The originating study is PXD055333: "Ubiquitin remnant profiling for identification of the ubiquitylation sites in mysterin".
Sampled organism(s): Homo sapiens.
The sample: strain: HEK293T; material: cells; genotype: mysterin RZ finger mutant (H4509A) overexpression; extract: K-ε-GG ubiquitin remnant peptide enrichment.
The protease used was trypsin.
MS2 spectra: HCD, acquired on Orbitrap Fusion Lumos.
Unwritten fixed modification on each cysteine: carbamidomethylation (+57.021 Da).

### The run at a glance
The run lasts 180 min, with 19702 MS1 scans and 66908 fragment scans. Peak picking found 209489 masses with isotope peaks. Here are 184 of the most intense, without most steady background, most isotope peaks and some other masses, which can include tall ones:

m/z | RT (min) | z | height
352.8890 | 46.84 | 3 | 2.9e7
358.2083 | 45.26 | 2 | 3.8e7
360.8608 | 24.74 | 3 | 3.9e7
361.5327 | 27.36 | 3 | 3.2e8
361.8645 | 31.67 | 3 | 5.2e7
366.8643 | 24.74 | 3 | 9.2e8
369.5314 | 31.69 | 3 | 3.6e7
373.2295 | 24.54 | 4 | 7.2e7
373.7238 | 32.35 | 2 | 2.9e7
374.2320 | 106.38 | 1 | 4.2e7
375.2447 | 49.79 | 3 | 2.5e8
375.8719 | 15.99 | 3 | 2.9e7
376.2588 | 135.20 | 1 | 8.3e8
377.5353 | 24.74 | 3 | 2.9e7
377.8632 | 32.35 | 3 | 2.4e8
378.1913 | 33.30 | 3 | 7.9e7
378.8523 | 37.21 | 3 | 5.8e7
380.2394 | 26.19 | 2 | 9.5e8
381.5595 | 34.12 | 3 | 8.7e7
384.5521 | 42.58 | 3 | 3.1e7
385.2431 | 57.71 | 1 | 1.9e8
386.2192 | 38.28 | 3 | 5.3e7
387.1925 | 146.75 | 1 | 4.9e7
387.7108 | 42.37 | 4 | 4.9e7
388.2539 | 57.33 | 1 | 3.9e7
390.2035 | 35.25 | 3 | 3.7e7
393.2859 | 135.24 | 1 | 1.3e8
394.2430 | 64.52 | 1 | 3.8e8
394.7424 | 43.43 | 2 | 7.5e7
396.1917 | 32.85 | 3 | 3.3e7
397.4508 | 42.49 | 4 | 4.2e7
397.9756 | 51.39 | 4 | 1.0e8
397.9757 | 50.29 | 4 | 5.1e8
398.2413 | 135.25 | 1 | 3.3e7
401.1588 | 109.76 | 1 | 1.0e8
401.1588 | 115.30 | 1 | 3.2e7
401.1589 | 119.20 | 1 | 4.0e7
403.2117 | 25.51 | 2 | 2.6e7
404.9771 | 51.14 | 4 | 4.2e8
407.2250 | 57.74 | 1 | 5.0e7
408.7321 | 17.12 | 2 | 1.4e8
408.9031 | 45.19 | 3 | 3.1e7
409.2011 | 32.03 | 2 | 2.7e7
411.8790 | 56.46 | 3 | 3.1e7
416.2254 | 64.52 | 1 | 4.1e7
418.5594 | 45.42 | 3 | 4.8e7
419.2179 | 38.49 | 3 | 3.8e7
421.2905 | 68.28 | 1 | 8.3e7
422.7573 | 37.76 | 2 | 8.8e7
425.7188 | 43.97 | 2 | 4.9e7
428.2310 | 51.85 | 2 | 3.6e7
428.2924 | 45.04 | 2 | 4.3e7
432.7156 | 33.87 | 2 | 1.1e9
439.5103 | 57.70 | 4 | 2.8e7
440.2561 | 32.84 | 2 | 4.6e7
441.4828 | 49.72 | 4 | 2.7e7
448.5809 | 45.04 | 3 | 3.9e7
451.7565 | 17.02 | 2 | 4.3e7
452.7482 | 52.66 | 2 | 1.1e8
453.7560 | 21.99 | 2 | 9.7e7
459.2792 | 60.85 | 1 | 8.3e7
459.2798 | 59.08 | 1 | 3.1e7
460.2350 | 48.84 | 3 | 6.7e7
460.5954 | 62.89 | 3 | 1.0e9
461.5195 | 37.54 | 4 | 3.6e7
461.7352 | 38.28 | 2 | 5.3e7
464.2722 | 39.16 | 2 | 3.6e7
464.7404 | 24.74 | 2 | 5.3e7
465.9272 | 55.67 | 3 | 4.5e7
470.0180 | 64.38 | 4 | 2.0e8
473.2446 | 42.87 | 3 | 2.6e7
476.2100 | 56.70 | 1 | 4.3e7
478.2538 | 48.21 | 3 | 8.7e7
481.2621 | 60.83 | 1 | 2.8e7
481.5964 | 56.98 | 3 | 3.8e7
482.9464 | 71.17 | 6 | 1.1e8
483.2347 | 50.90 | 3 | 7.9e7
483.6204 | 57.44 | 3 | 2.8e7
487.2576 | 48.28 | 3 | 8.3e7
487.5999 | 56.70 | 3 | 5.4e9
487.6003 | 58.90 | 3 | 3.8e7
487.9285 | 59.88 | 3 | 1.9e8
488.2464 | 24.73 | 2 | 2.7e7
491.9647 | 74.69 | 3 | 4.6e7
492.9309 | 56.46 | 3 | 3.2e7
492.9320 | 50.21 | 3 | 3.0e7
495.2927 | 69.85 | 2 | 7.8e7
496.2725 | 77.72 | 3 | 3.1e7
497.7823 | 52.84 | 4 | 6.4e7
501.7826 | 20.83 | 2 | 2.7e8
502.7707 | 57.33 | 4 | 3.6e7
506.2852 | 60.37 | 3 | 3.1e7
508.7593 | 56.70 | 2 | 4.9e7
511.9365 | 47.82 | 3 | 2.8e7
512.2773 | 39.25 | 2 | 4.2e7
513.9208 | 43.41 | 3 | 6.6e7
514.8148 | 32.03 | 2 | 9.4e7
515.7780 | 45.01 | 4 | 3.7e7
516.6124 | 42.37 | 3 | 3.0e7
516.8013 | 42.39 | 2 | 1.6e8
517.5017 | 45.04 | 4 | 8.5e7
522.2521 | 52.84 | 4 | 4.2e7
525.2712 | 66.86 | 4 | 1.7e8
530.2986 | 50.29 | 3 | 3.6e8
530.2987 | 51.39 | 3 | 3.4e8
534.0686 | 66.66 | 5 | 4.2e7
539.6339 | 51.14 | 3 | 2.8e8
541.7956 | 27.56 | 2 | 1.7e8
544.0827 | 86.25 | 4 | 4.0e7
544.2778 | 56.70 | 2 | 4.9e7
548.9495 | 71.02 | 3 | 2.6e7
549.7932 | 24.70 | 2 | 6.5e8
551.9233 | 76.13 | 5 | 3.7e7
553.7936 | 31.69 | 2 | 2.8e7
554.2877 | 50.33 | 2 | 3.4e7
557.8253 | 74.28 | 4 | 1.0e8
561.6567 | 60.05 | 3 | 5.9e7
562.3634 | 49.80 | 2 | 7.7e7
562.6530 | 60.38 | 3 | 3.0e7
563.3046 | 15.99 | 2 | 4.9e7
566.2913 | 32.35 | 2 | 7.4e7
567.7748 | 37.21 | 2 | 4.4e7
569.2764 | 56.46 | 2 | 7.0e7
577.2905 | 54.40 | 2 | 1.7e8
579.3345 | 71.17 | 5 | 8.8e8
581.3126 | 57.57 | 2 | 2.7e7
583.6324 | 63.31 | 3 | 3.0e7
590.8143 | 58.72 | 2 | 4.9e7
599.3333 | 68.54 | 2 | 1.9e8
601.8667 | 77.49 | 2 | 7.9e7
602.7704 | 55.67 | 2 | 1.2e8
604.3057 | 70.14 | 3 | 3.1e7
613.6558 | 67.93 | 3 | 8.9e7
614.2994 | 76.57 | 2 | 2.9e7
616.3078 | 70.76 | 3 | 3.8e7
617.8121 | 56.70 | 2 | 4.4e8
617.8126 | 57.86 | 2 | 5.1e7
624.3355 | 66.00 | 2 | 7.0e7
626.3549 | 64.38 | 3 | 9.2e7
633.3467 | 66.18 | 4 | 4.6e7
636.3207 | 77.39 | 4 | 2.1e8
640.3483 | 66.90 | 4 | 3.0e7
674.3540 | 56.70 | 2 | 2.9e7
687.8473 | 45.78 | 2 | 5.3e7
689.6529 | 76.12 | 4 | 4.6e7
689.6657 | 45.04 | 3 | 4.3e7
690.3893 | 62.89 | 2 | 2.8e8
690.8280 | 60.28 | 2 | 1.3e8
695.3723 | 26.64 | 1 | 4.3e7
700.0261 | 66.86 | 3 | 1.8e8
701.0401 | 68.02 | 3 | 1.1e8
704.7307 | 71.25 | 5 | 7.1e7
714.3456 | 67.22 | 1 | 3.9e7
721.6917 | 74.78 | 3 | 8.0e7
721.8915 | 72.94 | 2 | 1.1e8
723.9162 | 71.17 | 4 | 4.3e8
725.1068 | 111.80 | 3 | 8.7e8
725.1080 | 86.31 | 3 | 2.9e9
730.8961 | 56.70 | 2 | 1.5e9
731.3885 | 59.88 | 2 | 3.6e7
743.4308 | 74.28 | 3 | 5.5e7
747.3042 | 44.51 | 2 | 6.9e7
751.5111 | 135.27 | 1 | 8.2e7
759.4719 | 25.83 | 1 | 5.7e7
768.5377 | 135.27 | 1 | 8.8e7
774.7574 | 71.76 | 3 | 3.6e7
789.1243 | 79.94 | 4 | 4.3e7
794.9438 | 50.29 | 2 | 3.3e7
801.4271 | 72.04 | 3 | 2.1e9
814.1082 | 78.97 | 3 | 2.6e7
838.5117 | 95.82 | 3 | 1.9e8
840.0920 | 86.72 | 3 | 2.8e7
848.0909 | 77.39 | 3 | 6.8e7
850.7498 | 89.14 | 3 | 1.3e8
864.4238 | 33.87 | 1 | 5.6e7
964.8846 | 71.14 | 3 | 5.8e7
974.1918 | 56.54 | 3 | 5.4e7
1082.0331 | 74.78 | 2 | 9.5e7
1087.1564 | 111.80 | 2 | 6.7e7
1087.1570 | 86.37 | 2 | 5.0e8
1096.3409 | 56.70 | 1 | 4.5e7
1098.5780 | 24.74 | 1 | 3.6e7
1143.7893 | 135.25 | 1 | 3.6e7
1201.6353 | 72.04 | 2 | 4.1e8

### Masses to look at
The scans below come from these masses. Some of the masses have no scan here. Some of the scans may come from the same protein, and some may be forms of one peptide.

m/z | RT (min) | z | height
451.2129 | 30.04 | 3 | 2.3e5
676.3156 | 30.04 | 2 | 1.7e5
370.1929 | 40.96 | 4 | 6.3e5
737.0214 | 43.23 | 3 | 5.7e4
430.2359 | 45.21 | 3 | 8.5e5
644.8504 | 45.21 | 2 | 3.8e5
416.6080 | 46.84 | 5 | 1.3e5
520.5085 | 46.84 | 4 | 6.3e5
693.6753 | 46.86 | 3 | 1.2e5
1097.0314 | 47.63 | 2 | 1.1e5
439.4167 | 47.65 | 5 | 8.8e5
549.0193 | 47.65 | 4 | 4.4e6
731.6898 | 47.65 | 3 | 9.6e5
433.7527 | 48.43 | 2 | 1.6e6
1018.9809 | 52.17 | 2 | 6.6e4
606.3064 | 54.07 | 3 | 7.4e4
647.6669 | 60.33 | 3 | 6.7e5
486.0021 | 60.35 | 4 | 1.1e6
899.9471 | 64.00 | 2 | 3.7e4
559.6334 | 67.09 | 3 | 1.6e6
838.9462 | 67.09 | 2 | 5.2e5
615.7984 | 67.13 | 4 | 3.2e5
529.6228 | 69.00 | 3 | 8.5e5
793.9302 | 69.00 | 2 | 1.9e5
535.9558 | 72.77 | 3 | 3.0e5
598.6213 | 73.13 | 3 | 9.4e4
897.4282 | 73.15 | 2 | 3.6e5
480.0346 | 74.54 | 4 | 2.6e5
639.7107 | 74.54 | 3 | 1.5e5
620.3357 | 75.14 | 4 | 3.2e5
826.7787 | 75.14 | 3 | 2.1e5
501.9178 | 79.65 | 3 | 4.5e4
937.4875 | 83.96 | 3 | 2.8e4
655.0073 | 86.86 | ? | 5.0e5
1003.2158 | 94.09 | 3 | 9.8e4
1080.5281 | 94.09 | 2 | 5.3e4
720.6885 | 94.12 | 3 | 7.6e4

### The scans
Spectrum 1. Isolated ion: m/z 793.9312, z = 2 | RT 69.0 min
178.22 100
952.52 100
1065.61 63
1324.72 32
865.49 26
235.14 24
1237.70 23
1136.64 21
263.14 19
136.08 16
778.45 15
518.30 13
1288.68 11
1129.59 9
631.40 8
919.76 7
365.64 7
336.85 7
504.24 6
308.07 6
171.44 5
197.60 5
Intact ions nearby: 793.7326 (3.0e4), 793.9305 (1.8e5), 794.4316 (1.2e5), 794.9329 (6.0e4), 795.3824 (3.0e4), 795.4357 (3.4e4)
Top hit: VYSTALSSFLTK(+114.04)R (secure, 99%)
Identified fragments:
518.30,y3+
778.45,y5+
865.49,y6+
952.52,y7+
1065.61,y8+
1136.64,y9+
1237.70,y10+
1324.72,y11+
263.14,b2+
504.24,b5-H2O+
235.14,a2+
136.08,imm. Y

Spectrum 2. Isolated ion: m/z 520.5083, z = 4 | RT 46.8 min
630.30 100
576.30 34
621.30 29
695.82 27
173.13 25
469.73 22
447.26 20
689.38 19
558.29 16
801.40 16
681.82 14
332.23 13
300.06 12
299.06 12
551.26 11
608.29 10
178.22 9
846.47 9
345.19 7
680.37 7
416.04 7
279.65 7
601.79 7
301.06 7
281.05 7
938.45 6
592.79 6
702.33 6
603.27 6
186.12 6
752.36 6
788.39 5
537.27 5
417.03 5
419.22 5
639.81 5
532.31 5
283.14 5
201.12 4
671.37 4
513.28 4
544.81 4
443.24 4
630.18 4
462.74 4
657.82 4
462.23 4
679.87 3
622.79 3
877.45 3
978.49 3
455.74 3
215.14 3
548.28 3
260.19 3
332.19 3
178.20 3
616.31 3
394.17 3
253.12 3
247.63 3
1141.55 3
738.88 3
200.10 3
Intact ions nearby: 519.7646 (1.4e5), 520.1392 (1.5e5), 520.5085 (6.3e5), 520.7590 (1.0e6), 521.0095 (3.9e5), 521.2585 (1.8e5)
Top hit: RGQTCVVHYTGMLEDGKK (secure, 99%)
Identified fragments:
332.23,y3+
447.26,y4+
576.30,y5+
689.38,y6+
345.19,y6++
877.45,y8+
978.49,y9+
1141.55,y10+
639.81,y11++
738.88,y13++
443.24,b4+
603.27,b5+
702.33,b6+
801.40,b7+
938.45,b8+
469.73,b8++
551.26,b9++
601.79,b10++
630.30,b11++
695.82,b12++
752.36,b13++
558.29,y5-H2O+
279.65,y5-H2O++
671.37,y6-H2O+
592.79,b10-H2O++
621.30,b11-H2O++
186.12,internal-GK

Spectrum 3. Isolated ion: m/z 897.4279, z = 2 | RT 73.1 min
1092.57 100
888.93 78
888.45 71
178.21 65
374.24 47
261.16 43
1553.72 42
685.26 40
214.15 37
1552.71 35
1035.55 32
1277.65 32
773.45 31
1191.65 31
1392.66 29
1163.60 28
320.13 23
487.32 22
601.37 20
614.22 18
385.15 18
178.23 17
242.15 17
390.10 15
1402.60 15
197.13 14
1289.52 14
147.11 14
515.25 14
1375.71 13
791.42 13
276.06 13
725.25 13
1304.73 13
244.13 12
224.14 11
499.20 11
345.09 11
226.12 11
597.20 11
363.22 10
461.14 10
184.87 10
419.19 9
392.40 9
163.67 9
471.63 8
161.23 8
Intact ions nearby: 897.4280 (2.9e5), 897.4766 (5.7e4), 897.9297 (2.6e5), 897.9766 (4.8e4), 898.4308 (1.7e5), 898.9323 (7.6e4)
Top hit: QLCDNAGFDATNILNK (secure, 99%)
Identified fragments:
147.11,y1+
261.16,y2+
374.24,y3+
487.32,y4+
601.37,y5+
773.45,y7+
1035.55,y9+
1092.57,y10+
1163.60,y11+
1277.65,y12+
1392.66,y13+
1552.71,y14+
242.15,b2+
244.13,y2-NH3+
224.14,b2-H2O+
385.15,b3-NH3+
499.20,b4-H2O+
614.22,b5-NH3+
685.26,b6-NH3+
1289.52,b12-H2O+
1402.60,b13-H2O+
214.15,a2+
276.06,internal-CD
320.13,internal-GFD
390.10,internal-CDN
461.14,internal-CDNA
1553.72,y14+ M+1

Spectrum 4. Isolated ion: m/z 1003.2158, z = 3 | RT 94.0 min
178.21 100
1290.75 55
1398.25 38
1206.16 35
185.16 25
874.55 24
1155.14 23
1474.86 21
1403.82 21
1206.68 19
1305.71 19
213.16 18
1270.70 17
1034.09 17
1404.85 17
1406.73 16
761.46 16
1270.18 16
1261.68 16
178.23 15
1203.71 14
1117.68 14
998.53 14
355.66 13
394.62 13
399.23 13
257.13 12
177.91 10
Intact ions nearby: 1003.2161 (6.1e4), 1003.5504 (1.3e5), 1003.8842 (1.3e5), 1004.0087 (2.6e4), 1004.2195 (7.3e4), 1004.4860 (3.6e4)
Top hit: VLGEAQTK(+114.04)AQHQQALSSLELLNVLFR (probable, 90%)
Identified fragments:
761.46,y6+
874.55,y7+
1203.71,y10+
1290.75,y11+
1403.82,y12+
1474.86,y13+
1034.09,y18++
1155.14,y19++
1398.25,y24++
213.16,b2+
399.23,b4+
185.16,a2+

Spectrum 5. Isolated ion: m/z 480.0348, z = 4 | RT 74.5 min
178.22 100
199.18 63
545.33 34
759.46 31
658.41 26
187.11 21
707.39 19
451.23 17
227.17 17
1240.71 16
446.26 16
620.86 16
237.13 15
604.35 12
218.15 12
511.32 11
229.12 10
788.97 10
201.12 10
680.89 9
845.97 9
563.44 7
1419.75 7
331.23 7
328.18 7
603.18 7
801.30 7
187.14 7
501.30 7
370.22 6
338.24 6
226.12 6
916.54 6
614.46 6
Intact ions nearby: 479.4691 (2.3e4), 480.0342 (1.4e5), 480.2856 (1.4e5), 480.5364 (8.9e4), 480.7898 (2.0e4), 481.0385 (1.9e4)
Top hit: LLDVVHPAAK(+114.04)TLVDIAK (secure, 99%)
Identified fragments:
218.15,y2+
331.23,y3+
446.26,y4+
545.33,y5+
658.41,y6+
759.46,y7+
501.30,y8++
1240.71,y11+
620.86,y11++
845.97,y15++
227.17,b2+
201.12,y2-NH3+
199.18,a2+
229.12,internal-LD
237.13,internal-VH
328.18,internal-LDV

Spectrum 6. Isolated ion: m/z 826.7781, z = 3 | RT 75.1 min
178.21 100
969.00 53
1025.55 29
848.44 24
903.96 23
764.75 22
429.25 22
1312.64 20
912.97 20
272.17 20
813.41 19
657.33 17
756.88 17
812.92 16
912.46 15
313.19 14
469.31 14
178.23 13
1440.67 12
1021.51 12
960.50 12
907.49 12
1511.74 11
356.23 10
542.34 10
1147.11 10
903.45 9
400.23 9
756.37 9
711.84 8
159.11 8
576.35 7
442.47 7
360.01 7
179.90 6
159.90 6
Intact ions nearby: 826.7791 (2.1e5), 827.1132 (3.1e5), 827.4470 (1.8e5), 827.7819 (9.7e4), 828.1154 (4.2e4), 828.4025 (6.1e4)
Top hit: SVK(+114.04)LLQALAQYQNHLQEQPR (secure, 99%)
Identified fragments:
272.17,y2+
400.23,y3+
657.33,y5+
907.49,y7+
1021.51,y8+
1312.64,y10+
1511.74,y12+
756.37,y12++
812.92,y13++
848.44,y14++
912.46,y15++
969.00,y16++
1025.55,y17++
764.75,y18+++
429.25,b3+
542.34,b4+
711.84,y11-H2O++
903.45,y15-H2O++
903.96,y15-NH3++
960.50,y16-NH3++
159.11,a2+
313.19,internal-LQA
356.23,internal-K(+114.04)L
469.31,internal-K(+114.04)LL
813.41,y13++ M+1

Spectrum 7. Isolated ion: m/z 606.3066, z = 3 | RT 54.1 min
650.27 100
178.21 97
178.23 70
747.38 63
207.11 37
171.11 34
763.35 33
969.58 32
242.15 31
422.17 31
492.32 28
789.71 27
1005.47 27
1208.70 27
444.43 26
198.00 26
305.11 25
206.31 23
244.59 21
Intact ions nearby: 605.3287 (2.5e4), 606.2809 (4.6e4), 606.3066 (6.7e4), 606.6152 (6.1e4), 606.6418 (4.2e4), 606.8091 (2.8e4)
Top hit: VAASIGNAQK(+114.04)LPMCDK (probable, 90%)
Identified fragments:
422.17,y3+
650.27,y5+
763.35,y6+
1005.47,y7+
171.11,b2+
242.15,b3+

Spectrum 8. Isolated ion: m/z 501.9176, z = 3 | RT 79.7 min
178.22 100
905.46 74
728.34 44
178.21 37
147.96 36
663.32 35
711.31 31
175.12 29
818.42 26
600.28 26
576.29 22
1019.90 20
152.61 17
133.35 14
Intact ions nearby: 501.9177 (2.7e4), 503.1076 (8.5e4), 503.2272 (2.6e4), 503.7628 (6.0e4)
Top hit: K(+114.04)FWSLQDYFR (secure, 99%)
Identified fragments:
175.12,y1+
600.28,y4+
728.34,y5+
576.29,b3+
663.32,b4+
711.31,y5-NH3+

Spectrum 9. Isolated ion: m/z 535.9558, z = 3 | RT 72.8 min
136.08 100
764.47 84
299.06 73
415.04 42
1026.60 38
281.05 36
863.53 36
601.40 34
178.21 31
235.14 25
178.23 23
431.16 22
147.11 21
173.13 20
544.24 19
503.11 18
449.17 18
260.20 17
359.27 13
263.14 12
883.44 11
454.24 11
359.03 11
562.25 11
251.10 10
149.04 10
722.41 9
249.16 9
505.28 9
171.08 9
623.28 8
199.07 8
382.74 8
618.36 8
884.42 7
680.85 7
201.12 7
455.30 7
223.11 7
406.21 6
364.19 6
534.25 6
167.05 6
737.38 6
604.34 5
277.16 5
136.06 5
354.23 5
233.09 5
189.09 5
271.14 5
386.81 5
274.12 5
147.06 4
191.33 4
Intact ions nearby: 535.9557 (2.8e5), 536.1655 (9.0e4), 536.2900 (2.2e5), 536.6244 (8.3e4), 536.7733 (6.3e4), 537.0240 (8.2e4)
Top hit: ESYSIYVYK(+114.04)VLK (secure, 99%)
Identified fragments:
147.11,y1+
260.20,y2+
359.27,y3+
601.40,y4+
764.47,y5+
382.74,y5++
863.53,y6+
1026.60,y7+
505.28,y7-NH3++
199.07,b2-H2O+
449.17,b4-H2O+
562.25,b5-H2O+
189.09,a2+
173.13,internal-SI-CO
201.12,internal-SI
223.11,internal-SY-CO
233.09,internal-SY-H2O
235.14,internal-YV-CO
249.16,internal-IY-CO
251.10,internal-SY
263.14,internal-YV
277.16,internal-IY
364.19,internal-YSI
455.30,internal-K(+114.04)VL
604.34,internal-VYK(+114.04)V
618.36,internal-YK(+114.04)VL
136.08,imm. Y

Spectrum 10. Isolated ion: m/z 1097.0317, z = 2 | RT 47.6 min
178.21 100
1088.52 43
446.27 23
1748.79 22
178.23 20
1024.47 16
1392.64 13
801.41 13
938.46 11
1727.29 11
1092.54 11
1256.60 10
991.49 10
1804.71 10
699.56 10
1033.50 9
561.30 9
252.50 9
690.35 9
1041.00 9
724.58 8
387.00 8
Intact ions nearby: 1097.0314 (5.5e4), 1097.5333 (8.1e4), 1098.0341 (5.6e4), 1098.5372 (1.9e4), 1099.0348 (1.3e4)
Compared with scan 2, the neutral mass is about 114.04 Da heavier. The peaks in common include that scan's b7+ and b8+. Shifted by that mass: that scan's y3+ to 446.27, y4+ to 561.30, y5+ to 690.35, y8+ to 991.49, y9+ to 1092.54.
Top hit: RGQTCVVHYTGMLEDGK(+114.04)K (probable, 90%)
Identified fragments:
446.27,y3+
561.30,y4+
690.35,y5+
991.49,y8+
1092.54,y9+
1392.64,y11+
801.41,b7+
938.46,b8+
1088.52,p-NH3++

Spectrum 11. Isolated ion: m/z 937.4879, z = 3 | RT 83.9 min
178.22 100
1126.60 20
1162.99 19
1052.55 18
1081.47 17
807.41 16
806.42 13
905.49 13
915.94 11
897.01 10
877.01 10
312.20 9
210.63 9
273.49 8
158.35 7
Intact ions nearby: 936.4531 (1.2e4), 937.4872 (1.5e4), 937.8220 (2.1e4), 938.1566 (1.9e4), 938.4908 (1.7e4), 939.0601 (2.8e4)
Top hit: KQK(+114.04)VEGTEPTTAFNLFVGNLNFNK (outside chance, 35%); alternatively K(+114.04)QKVEGTEPTTAFNLFVGNLNFNK (outside chance, 25%)
Identified fragments, taking the likeliest candidate:
806.42,y7+
905.49,y8+
1052.55,y9+

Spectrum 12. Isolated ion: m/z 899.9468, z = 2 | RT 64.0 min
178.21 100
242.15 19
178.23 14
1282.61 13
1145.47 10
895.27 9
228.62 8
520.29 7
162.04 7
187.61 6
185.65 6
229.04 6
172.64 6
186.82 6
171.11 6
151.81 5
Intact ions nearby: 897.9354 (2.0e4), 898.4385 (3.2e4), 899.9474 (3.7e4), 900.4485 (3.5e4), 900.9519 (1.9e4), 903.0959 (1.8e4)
Top hit: GIAYIEFK(+114.04)TEADAEK (uncertain, 40%); alternatively GIAYIEFKTEADAEK(+114.04) (outside chance, 20%)
Identified fragments, taking the likeliest candidate:
171.11,b2+
242.15,b3+

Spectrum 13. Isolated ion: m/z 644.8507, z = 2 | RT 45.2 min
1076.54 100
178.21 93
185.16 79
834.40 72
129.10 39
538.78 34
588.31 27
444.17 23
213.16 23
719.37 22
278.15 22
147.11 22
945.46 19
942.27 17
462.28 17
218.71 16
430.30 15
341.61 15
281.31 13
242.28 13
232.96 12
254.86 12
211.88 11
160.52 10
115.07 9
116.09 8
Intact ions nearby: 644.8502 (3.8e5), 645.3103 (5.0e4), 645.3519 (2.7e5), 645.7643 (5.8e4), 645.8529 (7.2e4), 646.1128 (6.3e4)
Top hit: LVK(+114.04)DQEALMK (secure, 99%)
Identified fragments:
147.11,y1+
278.15,y2+
462.28,y4+
719.37,y6+
834.40,y7+
1076.54,y8+
538.78,y8++
588.31,y9++
213.16,b2+
129.10,y1-H2O+
185.16,a2+
444.17,internal-DQEA

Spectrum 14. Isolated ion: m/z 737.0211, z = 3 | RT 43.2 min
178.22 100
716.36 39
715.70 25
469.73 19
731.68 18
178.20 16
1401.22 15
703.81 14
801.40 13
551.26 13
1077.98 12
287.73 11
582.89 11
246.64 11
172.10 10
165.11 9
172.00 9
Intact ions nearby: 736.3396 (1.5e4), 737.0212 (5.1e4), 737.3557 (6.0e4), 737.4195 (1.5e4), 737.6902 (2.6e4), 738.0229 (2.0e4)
Top hit: RGQTCVVHYTGM(+15.99)LEDGK(+114.04)K (uncertain, 45%); alternatively RGQTCVVHYTGM(+15.99)LEDGKK(+114.04) (outside chance, 10%)
Identified fragments, taking the likeliest candidate:
801.40,b7+
469.73,b8++
551.26,b9++
703.81,b12++

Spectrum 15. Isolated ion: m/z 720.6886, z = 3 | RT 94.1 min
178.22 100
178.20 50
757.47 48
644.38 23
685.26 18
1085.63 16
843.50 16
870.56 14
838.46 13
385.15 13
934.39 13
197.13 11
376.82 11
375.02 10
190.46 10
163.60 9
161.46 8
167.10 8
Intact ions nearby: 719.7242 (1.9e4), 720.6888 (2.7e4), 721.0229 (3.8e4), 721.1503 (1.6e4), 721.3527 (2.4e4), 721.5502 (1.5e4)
Top hit: (-17.03)-QLCDNAGFDATNILNK(+114.04)LR (probable, 90%)
Identified fragments:
644.38,y4+
757.47,y5+
870.56,y6+
1085.63,y8+
385.15,b3+
685.26,b6+
197.13,a2+

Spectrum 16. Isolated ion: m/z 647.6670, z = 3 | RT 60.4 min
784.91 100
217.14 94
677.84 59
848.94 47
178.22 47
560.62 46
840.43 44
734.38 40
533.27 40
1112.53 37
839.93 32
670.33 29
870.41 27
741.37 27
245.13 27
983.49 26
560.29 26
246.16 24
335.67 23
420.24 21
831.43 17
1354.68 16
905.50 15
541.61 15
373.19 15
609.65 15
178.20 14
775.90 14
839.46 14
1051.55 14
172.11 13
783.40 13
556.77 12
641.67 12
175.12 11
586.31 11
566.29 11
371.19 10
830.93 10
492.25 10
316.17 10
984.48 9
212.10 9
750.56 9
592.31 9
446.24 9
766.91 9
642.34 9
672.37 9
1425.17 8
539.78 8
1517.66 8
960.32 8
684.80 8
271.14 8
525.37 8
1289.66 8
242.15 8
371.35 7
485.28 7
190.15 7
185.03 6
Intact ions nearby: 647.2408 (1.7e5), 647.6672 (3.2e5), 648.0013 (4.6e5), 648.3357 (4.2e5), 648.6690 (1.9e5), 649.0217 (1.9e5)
Top hit: MLQTLK(+114.04)ELEAHSAEAR (secure, 99%)
Identified fragments:
175.12,y1+
246.16,y2+
446.24,y4+
533.27,y5+
670.33,y6+
335.67,y6++
741.37,y7+
371.19,y7++
870.41,y8+
983.49,y9+
492.25,y9++
1112.53,y10+
556.77,y10++
1354.68,y11+
677.84,y11++
734.38,y12++
784.91,y13++
848.94,y14++
566.29,y14+++
245.13,b2+
373.19,b3+
775.90,y13-H2O++
839.93,y14-H2O++
840.43,y14-NH3++
592.31,b9-NH3++
217.14,a2+
641.67,p-H2O+++

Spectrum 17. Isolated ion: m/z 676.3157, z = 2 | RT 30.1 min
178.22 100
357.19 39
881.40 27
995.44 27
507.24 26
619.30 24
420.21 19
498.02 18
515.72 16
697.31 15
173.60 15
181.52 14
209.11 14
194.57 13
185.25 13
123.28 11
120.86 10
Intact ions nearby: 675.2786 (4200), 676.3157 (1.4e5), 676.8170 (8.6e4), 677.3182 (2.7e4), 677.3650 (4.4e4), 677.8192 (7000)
Top hit: GGK(+114.04)NSTWSGESK (probable, 90%)
Identified fragments:
420.21,y4+
507.24,y5+
881.40,y8+
995.44,y9+
619.30,y10++
357.19,b3+

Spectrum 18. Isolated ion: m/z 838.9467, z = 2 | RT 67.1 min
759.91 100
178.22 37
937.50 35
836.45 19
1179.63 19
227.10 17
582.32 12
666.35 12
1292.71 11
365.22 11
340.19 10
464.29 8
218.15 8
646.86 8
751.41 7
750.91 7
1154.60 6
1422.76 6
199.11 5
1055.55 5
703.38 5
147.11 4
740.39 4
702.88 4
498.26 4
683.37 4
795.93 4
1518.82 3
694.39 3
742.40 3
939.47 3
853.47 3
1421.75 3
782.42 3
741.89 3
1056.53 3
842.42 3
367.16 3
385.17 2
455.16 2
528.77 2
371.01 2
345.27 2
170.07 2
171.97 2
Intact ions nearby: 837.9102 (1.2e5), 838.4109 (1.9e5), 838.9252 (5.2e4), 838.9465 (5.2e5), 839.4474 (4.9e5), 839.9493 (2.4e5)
Top hit: SAPELK(+114.04)TGISDVFAK (secure, 99%)
Identified fragments:
147.11,y1+
218.15,y2+
365.22,y3+
464.29,y4+
666.35,y6+
836.45,y8+
937.50,y9+
1179.63,y10+
1292.71,y11+
646.86,y11++
1421.75,y12+
1518.82,y13+
759.91,y13++
385.17,b4+
498.26,b5+
740.39,b6+
750.91,y13-H2O++
751.41,y13-NH3++
367.16,b4-H2O+
199.11,internal-PE-CO
227.10,internal-PE
340.19,internal-PEL
582.32,internal-PELK(+114.04)
683.37,internal-PELK(+114.04)T

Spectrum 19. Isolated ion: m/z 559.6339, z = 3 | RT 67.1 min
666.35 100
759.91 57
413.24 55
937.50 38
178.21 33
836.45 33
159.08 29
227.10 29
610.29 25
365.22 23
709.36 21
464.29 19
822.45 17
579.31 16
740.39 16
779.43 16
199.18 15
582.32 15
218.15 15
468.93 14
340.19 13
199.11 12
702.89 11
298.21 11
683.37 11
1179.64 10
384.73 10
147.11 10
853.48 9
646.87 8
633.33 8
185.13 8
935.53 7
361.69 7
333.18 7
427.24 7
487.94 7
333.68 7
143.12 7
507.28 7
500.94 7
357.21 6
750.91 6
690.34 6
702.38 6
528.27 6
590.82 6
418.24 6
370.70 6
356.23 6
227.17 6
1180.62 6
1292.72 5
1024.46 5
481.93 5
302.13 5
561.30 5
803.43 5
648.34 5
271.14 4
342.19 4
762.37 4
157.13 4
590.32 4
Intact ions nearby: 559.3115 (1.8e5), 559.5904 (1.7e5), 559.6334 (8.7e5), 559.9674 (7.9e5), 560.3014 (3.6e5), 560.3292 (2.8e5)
Same neutral mass as scan 18, in a different charge state and at about the same time. Recurring here: that scan's y4+, y6+, y8+, y9+, y10+, y11+, y11++ and y13++.
Top hit: SAPELK(+114.04)TGISDVFAK (secure, 99%)
Identified fragments:
147.11,y1+
218.15,y2+
365.22,y3+
464.29,y4+
579.31,y5+
666.35,y6+
333.68,y6++
779.43,y7+
836.45,y8+
937.50,y9+
1179.64,y10+
590.32,y10++
1292.72,y11+
646.87,y11++
759.91,y13++
159.08,b2+
740.39,b6+
370.70,b6++
561.30,y5-H2O+
648.34,y6-H2O+
702.38,y12-H2O++
750.91,y13-H2O++
361.69,b6-H2O++
199.11,internal-PE-CO
227.10,internal-PE
302.13,internal-SDV
340.19,internal-PEL
356.23,internal-LK(+114.04)
582.32,internal-PELK(+114.04)
683.37,internal-PELK(+114.04)T
590.82,y10++ M+1

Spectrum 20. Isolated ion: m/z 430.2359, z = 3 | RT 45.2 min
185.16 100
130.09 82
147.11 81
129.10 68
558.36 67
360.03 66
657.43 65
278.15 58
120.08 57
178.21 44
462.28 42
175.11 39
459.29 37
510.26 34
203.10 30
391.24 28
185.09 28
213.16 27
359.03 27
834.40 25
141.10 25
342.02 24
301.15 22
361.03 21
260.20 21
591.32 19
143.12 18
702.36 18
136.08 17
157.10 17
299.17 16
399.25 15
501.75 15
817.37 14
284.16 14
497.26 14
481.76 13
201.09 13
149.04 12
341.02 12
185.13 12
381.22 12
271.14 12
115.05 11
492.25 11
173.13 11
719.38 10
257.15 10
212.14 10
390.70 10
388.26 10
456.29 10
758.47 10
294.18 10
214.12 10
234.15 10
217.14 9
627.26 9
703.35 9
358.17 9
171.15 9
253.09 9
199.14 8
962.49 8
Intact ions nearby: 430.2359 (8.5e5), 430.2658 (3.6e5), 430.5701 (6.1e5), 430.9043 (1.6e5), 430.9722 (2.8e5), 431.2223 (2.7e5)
The same neutral mass as scan 13, at another charge and at about the same time. Shared peaks include that scan's b2+, y1+, y2+, y4+, y6+ and y7+.
Top hit: LVK(+114.04)DQEALMK (secure, 99%)
Identified fragments:
147.11,y1+
278.15,y2+
391.24,y3+
462.28,y4+
591.32,y5+
719.38,y6+
834.40,y7+
213.16,b2+
129.10,y1-H2O+
130.09,y1-NH3+
702.36,y6-NH3+
817.37,y7-NH3+
185.16,a2+

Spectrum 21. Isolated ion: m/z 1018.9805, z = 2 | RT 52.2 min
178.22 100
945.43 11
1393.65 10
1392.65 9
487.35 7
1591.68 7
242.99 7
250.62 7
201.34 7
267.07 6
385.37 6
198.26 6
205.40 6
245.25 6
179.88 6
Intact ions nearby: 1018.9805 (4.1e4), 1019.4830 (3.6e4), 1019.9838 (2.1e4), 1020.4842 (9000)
Top hit: GQTCVVHYTGMLEDGK(+114.04)K (uncertain, 55%)
Identified fragments:
1392.65,y11+
945.43,b8+
1591.68,b14+
1393.65,y11+ M+1

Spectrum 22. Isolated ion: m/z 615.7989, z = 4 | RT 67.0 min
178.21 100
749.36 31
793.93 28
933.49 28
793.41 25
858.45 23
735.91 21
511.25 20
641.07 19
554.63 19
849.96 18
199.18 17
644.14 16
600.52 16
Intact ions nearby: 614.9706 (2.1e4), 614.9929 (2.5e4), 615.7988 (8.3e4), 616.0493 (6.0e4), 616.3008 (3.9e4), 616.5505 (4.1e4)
Top hit: EAMEDGEIDGNKVTLDWAK(+114.04)PK (outside chance, 35%); alternatively EAMEDGEIDGNKVTLDWAKPK(+114.04) (outside chance, 20%)
Identified fragments, taking the likeliest candidate:
858.45,y6+
735.91,y12++
793.41,y13++
849.96,y14++

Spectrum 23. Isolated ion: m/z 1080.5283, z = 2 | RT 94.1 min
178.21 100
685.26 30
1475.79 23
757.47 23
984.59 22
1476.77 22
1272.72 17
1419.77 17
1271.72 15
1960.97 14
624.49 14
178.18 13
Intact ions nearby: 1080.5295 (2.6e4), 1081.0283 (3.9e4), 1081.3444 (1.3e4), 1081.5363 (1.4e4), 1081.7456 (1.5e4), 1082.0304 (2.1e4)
Top hit: (-17.03)-QLCDNAGFDATNILNK(+114.04)LR (uncertain, 60%)
Identified fragments:
757.47,y5+
984.59,y7+
1271.72,y10+
1475.79,y12+
685.26,b6+
1272.72,y10+ M+1

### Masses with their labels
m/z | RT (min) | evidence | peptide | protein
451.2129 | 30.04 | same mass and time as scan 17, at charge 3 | GGK(+114.04)NSTWSGESK | NCL
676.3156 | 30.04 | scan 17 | GGK(+114.04)NSTWSGESK | NCL
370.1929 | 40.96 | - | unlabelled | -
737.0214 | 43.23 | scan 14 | RGQTCVVHYTGM(+15.99)LEDGK(+114.04)K (only a guess) | FKBP1A, if the peptide is right
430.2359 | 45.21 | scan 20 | LVK(+114.04)DQEALMK | MYBBP1A
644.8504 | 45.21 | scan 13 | LVK(+114.04)DQEALMK | MYBBP1A
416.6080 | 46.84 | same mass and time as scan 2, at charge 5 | RGQTCVVHYTGMLEDGKK | FKBP1A
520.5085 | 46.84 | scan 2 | RGQTCVVHYTGMLEDGKK | FKBP1A
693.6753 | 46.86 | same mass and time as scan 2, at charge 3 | RGQTCVVHYTGMLEDGKK | FKBP1A
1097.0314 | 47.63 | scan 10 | RGQTCVVHYTGMLEDGK(+114.04)K | FKBP1A
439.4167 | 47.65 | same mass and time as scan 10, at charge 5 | RGQTCVVHYTGMLEDGK(+114.04)K | FKBP1A
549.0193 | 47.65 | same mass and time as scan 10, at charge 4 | RGQTCVVHYTGMLEDGK(+114.04)K | FKBP1A
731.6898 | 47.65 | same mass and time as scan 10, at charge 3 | RGQTCVVHYTGMLEDGK(+114.04)K | FKBP1A
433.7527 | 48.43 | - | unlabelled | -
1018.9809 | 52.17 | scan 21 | GQTCVVHYTGMLEDGK(+114.04)K (uncertain) | FKBP1A, if the peptide is right
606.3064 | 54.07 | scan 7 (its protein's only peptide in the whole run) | VAASIGNAQK(+114.04)LPMCDK | PDLIM1 (rests on one peptide)
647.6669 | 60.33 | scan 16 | MLQTLK(+114.04)ELEAHSAEAR | MYBBP1A
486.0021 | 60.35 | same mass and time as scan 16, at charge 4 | MLQTLK(+114.04)ELEAHSAEAR | MYBBP1A
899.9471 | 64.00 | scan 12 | GIAYIEFK(+114.04)TEADAEK (only a guess) | NCL, if the peptide is right
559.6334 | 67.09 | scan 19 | SAPELK(+114.04)TGISDVFAK | NCL
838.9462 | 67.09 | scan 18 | SAPELK(+114.04)TGISDVFAK | NCL
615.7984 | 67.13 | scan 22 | EAMEDGEIDGNKVTLDWAK(+114.04)PK (only a guess) | NCL, if the peptide is right
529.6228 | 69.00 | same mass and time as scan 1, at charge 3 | VYSTALSSFLTK(+114.04)R | MYBBP1A
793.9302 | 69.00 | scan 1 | VYSTALSSFLTK(+114.04)R | MYBBP1A
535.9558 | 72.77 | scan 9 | ESYSIYVYK(+114.04)VLK | H2BC17 (or a close relative)
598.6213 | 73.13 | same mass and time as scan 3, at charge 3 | QLCDNAGFDATNILNK | CCT7
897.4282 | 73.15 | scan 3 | QLCDNAGFDATNILNK | CCT7
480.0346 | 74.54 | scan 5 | LLDVVHPAAK(+114.04)TLVDIAK | CCT7
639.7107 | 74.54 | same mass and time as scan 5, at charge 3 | LLDVVHPAAK(+114.04)TLVDIAK | CCT7
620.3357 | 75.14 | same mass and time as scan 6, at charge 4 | SVK(+114.04)LLQALAQYQNHLQEQPR | MYBBP1A
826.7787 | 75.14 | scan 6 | SVK(+114.04)LLQALAQYQNHLQEQPR | MYBBP1A
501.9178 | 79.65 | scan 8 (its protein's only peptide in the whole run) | K(+114.04)FWSLQDYFR | THOC1 (rests on one peptide)
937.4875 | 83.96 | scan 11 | KQK(+114.04)VEGTEPTTAFNLFVGNLNFNK (only a guess) | NCL, if the peptide is right
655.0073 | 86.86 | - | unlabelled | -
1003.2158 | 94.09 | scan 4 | VLGEAQTK(+114.04)AQHQQALSSLELLNVLFR | MYBBP1A
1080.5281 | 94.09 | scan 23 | (-17.03)-QLCDNAGFDATNILNK(+114.04)LR (uncertain) | CCT7, if the peptide is right
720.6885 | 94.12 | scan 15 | (-17.03)-QLCDNAGFDATNILNK(+114.04)LR | CCT7

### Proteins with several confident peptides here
- Scans 1, 4, 6, 13, 16 and 20: 5 peptides of Myb-binding protein 1A (MYBBP1A, Q9BQG0). These scans cover residues 149-178, 576-591, 977-989 and 1069-1094 of its 1328 residues.
- Scans 3, 5 and 15: 3 peptides of T-complex protein 1 subunit eta (CCT7, Q99832). These scans cover residues 68-84 and 448-465 of its 543 residues. Scan 23 may belong here too.
- Scans 17, 18 and 19: 2 peptides of Nucleolin (NCL, P19338). These scans cover residues 319-333 and 475-486 of its 710 residues. Scans 11, 12 and 22 may belong here too.